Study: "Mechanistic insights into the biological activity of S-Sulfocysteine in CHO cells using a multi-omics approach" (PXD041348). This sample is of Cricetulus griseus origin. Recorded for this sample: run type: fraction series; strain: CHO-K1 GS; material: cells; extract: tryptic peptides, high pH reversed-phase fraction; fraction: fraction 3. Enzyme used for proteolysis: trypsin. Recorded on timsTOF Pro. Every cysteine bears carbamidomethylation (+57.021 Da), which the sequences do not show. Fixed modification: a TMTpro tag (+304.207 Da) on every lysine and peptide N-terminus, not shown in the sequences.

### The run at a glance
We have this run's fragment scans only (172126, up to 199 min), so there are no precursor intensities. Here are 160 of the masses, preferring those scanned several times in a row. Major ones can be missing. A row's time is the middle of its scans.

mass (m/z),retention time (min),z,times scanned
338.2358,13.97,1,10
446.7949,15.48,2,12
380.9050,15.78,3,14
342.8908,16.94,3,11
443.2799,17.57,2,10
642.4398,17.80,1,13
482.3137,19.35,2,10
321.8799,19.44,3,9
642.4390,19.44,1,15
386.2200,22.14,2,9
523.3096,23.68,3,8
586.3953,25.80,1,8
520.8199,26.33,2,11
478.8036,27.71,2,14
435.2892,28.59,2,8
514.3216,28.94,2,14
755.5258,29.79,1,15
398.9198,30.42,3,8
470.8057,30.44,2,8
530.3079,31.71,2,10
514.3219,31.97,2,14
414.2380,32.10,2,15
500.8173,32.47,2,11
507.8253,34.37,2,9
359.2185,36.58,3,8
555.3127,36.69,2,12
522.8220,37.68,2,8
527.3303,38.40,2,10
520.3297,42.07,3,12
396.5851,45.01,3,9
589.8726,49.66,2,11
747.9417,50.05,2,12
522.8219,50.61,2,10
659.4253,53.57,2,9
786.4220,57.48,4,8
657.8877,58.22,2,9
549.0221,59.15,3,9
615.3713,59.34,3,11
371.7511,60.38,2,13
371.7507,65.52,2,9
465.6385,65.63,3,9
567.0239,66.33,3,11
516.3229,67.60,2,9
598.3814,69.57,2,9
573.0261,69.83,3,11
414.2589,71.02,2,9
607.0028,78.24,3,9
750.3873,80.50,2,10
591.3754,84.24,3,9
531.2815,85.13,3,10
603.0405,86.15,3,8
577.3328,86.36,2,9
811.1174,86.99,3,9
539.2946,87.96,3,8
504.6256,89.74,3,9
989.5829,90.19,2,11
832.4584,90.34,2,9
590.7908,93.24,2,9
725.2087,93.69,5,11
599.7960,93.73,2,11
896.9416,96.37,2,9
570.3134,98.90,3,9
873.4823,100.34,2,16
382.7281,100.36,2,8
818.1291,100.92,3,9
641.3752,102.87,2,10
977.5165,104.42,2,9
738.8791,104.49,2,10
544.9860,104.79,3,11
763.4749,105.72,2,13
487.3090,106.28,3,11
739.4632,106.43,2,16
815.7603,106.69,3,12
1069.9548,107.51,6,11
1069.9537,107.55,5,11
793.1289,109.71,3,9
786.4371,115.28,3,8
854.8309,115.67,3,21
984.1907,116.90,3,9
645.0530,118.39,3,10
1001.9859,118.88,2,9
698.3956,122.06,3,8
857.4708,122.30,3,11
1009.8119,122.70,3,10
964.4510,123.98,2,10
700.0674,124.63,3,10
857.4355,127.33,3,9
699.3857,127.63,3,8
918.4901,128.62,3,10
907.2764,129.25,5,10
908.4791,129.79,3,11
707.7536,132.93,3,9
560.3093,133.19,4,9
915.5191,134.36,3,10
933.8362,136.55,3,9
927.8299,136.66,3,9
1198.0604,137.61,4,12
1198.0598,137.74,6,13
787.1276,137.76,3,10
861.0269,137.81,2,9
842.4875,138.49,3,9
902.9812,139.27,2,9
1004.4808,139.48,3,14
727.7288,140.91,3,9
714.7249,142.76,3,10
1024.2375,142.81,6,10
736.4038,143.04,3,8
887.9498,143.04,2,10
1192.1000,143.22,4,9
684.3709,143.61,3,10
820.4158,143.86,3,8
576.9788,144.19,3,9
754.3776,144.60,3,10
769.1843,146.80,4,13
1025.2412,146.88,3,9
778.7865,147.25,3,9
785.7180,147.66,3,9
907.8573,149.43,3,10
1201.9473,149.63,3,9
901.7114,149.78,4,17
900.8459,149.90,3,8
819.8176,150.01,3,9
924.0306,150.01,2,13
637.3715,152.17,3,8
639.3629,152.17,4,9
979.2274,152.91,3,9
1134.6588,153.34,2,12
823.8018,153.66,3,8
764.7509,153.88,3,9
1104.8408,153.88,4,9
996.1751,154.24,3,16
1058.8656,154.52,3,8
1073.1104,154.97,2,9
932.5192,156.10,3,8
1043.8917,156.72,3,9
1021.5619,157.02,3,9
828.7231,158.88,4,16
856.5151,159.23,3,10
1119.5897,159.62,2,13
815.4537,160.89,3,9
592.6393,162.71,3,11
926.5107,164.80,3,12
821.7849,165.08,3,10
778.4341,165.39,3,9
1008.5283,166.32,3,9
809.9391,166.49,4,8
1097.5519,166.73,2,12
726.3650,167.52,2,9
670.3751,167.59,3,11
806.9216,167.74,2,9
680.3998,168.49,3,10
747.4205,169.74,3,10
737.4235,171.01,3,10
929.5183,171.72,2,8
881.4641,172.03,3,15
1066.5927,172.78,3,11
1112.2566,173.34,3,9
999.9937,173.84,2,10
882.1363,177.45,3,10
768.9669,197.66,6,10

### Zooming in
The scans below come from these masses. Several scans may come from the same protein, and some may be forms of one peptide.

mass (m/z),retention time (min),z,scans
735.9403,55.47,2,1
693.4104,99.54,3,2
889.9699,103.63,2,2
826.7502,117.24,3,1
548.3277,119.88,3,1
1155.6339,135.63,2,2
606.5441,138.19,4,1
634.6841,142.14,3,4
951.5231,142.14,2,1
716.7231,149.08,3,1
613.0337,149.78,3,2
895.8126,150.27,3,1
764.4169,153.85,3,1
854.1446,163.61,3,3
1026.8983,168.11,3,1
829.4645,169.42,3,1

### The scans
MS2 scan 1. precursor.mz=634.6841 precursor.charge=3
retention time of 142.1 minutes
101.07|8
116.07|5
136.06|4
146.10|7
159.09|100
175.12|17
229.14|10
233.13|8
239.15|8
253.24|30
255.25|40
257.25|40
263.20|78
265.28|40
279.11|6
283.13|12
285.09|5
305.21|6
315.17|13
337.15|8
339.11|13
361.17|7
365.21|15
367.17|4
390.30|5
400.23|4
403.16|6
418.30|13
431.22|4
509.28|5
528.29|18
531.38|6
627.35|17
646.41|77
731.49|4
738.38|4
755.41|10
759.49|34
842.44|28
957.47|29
Ions assigned:
imm(W): 159.09
b3: 646.41
b4: 759.49
y8: 957.47
y7: 842.44
y4: 528.29
y5: 627.35
y1: 175.12
int(SQV): 315.17
b1: 418.30
y6: 755.41
b2: 531.38
cleaved tag: 305.21
a1: 390.30
y6-NH3: 738.38
a4: 731.49
y3: 400.23
What it could be:
1. LIDLWDSQVQQPR (confident)

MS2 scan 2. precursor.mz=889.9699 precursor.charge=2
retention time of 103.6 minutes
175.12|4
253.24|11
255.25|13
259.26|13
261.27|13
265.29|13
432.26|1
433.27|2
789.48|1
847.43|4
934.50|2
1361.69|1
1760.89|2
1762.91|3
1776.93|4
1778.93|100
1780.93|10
Ions assigned:
p: 1778.93
y1: 175.12
b1: 433.27
y4: 432.26
What it could be:
1. QAWVITGGDDSGIR (tentative)

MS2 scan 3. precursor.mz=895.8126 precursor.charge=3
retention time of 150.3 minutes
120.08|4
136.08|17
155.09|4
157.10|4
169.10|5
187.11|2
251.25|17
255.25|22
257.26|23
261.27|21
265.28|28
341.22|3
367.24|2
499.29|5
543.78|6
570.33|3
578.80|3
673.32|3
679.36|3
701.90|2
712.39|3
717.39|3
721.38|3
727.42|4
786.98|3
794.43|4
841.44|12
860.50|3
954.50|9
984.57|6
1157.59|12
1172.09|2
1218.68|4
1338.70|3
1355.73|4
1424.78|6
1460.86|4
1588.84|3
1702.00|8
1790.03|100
Ions assigned:
imm(Y): 136.08
b5: 841.44
y9: 954.50
imm(F): 120.08
b10-H2O: 1338.70
What it could be:
1. ASSQYPFAVTLYVPNVPEGSVR (tentative)

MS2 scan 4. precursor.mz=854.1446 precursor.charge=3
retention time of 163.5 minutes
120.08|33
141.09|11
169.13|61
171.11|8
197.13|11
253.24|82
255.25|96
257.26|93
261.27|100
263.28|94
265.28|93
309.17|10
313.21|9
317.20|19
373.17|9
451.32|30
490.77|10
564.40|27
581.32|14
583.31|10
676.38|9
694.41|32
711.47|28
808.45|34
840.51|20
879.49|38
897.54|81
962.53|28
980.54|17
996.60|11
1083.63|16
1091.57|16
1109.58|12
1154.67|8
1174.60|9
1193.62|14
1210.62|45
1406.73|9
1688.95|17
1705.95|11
Ions assigned:
y5: 897.54
int(PV-CO): 169.13
b8: 1210.62
b5: 879.49
b4: 808.45
imm(F): 120.08
b3: 694.41
y1: 451.32
b6-H2O: 962.53
y3: 711.47
y2: 564.40
y4: 840.51
b6: 980.54
b7-H2O: 1091.57
y7: 1083.63
b2: 581.32
b7: 1109.58
int(PV): 197.13
y6: 996.60
b10: 1406.73
int(SVGE): 373.17
y8: 1154.67
What it could be:
1. EFLNATETPVASVGEFLK (confident)

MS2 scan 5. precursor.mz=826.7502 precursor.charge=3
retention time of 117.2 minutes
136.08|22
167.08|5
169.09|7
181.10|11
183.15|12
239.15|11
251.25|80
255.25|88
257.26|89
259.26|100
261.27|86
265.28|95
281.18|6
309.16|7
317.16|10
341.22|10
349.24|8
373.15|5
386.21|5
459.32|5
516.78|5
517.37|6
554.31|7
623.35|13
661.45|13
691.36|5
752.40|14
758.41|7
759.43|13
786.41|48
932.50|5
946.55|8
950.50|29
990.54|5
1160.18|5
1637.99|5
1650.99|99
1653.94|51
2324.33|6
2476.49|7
Ions assigned:
b4: 786.41
y10: 950.50
imm(Y): 136.08
y8: 752.40
b3: 623.35
a4: 758.41
y6: 554.31
y10-H2O: 932.50
y4: 386.21
What it could be:
1. NFGYPLGEMSQPTPTPAPGGR (fairly confident)

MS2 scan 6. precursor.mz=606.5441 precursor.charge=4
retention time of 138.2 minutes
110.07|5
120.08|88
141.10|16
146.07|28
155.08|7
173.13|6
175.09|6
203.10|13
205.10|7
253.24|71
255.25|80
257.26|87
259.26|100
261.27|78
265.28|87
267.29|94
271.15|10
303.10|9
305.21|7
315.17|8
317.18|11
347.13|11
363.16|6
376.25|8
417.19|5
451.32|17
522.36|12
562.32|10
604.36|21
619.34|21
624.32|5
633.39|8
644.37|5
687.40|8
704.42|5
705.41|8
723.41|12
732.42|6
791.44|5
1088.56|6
Ions assigned: nothing assigned
What it could be: unknown

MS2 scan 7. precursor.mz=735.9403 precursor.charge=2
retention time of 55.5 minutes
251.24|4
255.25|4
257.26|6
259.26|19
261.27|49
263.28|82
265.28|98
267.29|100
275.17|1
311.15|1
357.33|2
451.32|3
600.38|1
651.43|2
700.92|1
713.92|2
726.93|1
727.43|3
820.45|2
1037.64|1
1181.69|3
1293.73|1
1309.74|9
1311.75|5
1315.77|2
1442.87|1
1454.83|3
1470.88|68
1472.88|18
Ions assigned:
p: 1470.88
y1: 451.32
p-NH3++: 727.43
y3: 651.43
b4: 820.45
y6: 1037.64
p-H2O++: 726.93
What it could be:
1. ETRESLK (tentative)

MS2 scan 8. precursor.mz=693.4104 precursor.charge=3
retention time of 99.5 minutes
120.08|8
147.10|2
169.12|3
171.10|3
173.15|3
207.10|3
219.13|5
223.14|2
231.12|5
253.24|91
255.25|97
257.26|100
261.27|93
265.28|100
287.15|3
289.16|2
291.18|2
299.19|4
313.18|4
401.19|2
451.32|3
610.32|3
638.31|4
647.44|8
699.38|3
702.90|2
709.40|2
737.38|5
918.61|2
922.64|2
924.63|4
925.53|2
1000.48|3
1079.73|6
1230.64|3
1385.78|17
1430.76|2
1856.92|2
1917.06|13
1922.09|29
Ions assigned:
y3: 647.44
imm(F): 120.08
y4: 1079.73
b4: 737.38
b3: 638.31
y1: 451.32
a3: 610.32
What it could be:
1. DSMVFDKPVK (fairly confident)

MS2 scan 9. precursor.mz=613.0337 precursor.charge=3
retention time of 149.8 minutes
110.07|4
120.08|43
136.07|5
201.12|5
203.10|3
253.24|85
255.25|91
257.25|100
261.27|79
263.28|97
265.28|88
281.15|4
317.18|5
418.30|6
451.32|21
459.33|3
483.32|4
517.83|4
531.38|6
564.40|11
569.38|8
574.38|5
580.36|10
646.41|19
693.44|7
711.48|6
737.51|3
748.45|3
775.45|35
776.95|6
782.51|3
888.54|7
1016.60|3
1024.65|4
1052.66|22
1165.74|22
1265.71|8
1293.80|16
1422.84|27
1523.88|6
Ions assigned:
b4: 775.45
y1: 451.32
b3: 646.41
y2: 580.36
y3: 693.44
b5: 888.54
b1: 418.30
b2: 531.38
b6: 1016.60
What it could be:
1. LLDEIQQLEK (fairly confident)
Looks chimeric with: KVESLQEEIAFLK, charge 4, m/z 612.37; its peaks: y2 564.40, y4 782.51, b4 1052.66, b5 1165.74, b6 1293.80, b7 1422.84

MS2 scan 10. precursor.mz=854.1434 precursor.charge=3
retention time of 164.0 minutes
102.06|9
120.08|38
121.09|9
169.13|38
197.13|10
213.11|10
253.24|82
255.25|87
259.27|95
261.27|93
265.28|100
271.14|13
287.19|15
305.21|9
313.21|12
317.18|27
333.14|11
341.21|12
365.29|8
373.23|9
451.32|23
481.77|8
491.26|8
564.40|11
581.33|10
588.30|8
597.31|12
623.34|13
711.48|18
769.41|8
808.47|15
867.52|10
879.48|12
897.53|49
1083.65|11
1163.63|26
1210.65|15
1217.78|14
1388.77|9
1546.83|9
The same precursor as scan 4. Shared peaks include scan 4's b4, b5, b8, y1, y2, y3, y5 and y7.
Ions assigned:
y5: 897.53
imm(F): 120.08
y1: 451.32
y3: 711.48
b8: 1210.65
b4: 808.47
b5: 879.48
y2: 564.40
y7: 1083.65
b2: 581.33
b12-H2O: 1546.83
imm(E): 102.06
imm(F) 13C: 121.09
b10-H2O: 1388.77
What it could be:
1. EFLNATETPVASVGEFLK (confident)

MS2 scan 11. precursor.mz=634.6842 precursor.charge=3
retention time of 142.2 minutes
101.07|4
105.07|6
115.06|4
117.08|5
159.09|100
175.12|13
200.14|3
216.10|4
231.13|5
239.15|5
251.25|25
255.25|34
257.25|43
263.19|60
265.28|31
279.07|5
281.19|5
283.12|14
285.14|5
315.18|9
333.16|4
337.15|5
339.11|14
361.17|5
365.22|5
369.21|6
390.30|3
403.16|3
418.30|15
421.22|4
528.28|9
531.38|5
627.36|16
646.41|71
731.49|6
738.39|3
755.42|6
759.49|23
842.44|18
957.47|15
The same precursor as scan 1 and at about the same time. Shared peaks include that scan's b3, b4, y1, y4, y5, y6, y7 and y8.
Ions assigned:
imm(W): 159.09
b3: 646.41
b4: 759.49
y7: 842.44
y5: 627.36
y8: 957.47
b1: 418.30
y1: 175.12
y4: 528.28
a4: 731.49
y6: 755.42
b2: 531.38
y6-NH3: 738.39
a1: 390.30
What it could be:
1. LIDLWDSQVQQPR (confident)

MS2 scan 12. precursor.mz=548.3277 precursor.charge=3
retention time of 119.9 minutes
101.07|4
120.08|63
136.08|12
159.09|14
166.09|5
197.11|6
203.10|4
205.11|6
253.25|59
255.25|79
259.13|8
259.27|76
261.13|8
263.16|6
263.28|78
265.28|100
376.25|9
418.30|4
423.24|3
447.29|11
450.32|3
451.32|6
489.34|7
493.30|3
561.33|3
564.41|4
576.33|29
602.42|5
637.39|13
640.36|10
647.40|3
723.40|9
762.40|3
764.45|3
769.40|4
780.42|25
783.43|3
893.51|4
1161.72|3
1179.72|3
Ions assigned:
imm(F): 120.08
b3: 576.33
b5: 780.42
y3: 637.39
b2: 447.29
b1: 376.25
b4: 723.40
y1: 451.32
b6: 893.51
y9+++: 423.24
b5-H2O: 762.40
What it could be:
1. AAEFGLLGEK (confident)

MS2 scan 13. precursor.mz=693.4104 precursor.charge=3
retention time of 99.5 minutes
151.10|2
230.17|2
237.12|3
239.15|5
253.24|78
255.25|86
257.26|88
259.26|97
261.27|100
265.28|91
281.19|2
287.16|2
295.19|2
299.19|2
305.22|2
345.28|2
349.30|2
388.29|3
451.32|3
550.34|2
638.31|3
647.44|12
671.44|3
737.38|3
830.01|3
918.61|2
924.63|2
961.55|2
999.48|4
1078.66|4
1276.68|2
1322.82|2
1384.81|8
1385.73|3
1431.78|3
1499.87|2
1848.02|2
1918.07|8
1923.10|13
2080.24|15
Same precursor as scan 8 and at about the same time. Recurring here: that scan's b3, b4, y1 and y3.
Ions assigned:
y3: 647.44
b6: 999.48
b3: 638.31
b7: 1431.78
y6++: 671.44
y1: 451.32
y9++: 830.01
b4: 737.38
What it could be:
1. DSMVFDKPVK (fairly confident)

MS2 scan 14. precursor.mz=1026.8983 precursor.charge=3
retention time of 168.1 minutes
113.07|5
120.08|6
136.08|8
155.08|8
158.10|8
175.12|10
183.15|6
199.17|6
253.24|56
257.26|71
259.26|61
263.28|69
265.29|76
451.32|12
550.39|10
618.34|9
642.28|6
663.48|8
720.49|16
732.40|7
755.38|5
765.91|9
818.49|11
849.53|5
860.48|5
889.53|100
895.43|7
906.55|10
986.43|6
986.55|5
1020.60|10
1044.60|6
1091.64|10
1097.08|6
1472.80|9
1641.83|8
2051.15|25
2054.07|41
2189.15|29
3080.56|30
Ions assigned:
b6: 889.53
y4: 720.49
y1: 451.32
b5: 818.49
y2: 550.39
y6: 906.55
y8: 1091.64
y7: 1020.60
y3: 663.48
imm(F): 120.08
y5: 849.53
What it could be:
1. SLLEAAPGPEGFGLCALANGEGLVK (fairly confident)

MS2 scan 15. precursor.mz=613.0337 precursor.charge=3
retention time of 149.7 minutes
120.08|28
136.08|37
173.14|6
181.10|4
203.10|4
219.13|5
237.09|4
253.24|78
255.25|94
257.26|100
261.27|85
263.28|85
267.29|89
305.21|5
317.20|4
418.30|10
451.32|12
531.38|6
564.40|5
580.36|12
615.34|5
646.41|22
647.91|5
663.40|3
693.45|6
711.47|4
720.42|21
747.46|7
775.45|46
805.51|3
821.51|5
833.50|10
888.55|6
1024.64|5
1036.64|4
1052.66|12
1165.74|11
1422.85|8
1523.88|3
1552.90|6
Same precursor as scan 9 and at about the same time. Recurring here: scan 9's b1, b2, b3, b4, b5, y1, y2 and y3.
Ions assigned:
b4: 775.45
b3: 646.41
y1: 451.32
y2: 580.36
b1: 418.30
a4: 747.46
y3: 693.45
b2: 531.38
b5: 888.55
y4: 821.51
What it could be:
1. LLDEIQQLEK (fairly confident)
Looks chimeric with: KVESLQEEIAFLK, charge 4, m/z 612.37; its peaks: y2 564.40, y3 711.47, b4 1052.66, b5 1165.74, b7 1422.85

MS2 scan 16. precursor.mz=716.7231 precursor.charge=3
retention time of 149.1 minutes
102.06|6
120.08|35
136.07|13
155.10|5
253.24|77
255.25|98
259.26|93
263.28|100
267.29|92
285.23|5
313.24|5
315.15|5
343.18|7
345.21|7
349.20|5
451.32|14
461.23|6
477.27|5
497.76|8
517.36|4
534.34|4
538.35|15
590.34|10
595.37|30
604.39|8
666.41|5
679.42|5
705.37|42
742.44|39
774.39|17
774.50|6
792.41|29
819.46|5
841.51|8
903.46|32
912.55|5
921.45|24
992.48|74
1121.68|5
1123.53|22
Ions assigned:
b7: 992.48
b4: 705.37
y4: 742.44
imm(F): 120.08
y3: 595.37
b5: 792.41
b6: 921.45
b8: 1123.53
b5-H2O: 774.39
y2: 538.35
y1: 451.32
b3: 590.34
y5: 841.51
imm(E): 102.06
b2: 477.27
y6: 912.55
What it could be:
1. GDLDSEAMIAVFGSK (confident)

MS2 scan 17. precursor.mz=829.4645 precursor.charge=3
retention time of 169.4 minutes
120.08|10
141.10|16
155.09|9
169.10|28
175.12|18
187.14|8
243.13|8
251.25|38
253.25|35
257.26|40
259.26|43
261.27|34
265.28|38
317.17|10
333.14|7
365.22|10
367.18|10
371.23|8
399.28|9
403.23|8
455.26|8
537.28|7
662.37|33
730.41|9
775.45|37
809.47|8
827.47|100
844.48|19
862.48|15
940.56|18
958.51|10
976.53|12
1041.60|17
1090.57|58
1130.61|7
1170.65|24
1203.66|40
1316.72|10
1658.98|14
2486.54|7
Ions assigned:
y8: 827.47
b7: 1090.57
b8: 1203.66
b4: 775.45
b3: 662.37
y11: 1170.65
b5-H2O: 844.48
y9: 940.56
y10: 1041.60
b5: 862.48
b6: 976.53
b6-H2O: 958.51
y7: 730.41
int(NNLL): 455.26
int(LGLS): 371.23
What it could be:
1. ELDLSNNLLETLPANLGLSR (confident)

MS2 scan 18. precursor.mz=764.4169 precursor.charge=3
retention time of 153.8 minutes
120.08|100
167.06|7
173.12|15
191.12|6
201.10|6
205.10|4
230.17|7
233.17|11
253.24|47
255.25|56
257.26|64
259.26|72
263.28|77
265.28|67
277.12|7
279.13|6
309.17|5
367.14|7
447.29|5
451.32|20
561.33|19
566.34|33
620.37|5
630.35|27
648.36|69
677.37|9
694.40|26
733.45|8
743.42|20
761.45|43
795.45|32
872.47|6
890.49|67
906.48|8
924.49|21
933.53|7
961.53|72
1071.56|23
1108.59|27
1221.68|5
Ions assigned: nothing assigned
What it could be: no reliable match
Seems to contain ions of: AANSLEAFIFETQDK, charge 3, m/z 764.75; its peaks: b2 447.29, y1 451.32, b3 561.33, y2 566.34, b4 648.36, y3 694.40, b5 761.45, y4 795.45, b6 890.49, y5 924.49, b7 961.53, y6 1071.56, b8 1108.59, b9 1221.68

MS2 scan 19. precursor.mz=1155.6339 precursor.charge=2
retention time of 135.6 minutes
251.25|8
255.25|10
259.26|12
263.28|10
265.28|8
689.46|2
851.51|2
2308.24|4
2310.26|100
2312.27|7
Ions assigned:
p: 2310.26
b4: 689.46
y5: 851.51
What it could be:
1. LLGTPTEEQWPAMTK (tentative)

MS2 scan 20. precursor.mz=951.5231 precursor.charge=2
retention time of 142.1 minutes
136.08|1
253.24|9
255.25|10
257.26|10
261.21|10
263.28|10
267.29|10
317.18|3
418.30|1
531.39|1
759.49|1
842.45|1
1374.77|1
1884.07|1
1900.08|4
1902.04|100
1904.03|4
Same neutral mass as scan 11, at another charge and at about the same time. Shared peaks include scan 11's b1, b2, b4 and y7.
Ions assigned:
p: 1902.04
y7: 842.45
b9: 1374.77
b4: 759.49
b1: 418.30
b2: 531.39
What it could be:
1. LIDLWDSQVQQPR (fairly confident)

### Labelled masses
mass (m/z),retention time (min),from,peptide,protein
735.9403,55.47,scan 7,ETRESLK (only a guess),-
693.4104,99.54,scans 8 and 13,DSMVFDKPVK,Paox
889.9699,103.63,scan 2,QAWVITGGDDSGIR (uncertain),"tRNA (34-2'-O)-methyltransferase regulator WDR6 (A0A061I0Q4), if the peptide is right"
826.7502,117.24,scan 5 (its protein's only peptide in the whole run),NFGYPLGEMSQPTPTPAPGGR,Tab1 (rests on one peptide)
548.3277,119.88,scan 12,AAEFGLLGEK,Paox
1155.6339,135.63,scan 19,LLGTPTEEQWPAMTK (uncertain),"Cdk5, if the peptide is right"
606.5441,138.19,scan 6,not assigned,-
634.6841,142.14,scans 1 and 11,LIDLWDSQVQQPR,Paox
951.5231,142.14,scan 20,LIDLWDSQVQQPR,Paox
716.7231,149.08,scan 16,GDLDSEAMIAVFGSK,tRNA (34-2'-O)-methyltransferase regulator WDR6 (A0A061I0Q4)
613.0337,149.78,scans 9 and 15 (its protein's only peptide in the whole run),LLDEIQQLEK,XRCC4 (rests on one peptide)
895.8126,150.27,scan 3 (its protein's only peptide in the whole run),ASSQYPFAVTLYVPNVPEGSVR (uncertain),"Rabgap1l, if the peptide is right (rests on one peptide)"
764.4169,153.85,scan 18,not assigned,-
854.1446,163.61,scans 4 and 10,EFLNATETPVASVGEFLK,Paox
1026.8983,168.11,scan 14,SLLEAAPGPEGFGLCALANGEGLVK,tRNA (34-2'-O)-methyltransferase regulator WDR6 (A0A061I0Q4)
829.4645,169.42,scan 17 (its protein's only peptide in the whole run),ELDLSNNLLETLPANLGLSR,Lrwd1 (rests on one peptide)

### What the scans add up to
- Scans 1, 4, 8, 10, 11, 12, 13 and 20: 4 peptides of Peroxisomal N(1)-acetyl-spermine/spermidine oxidase (Paox, A0A9J7FTU9). These scans cover residues 76-85, 135-152, 231-240 and 488-500 of its 503 residues.
- Scans 14 and 16: 2 peptides of tRNA (34-2'-O)-methyltransferase regulator WDR6 (H671_4g13287, A0A061I0Q4). These scans cover residues 305-319 and 623-647 of its 1290 residues. Scan 2 may belong here too.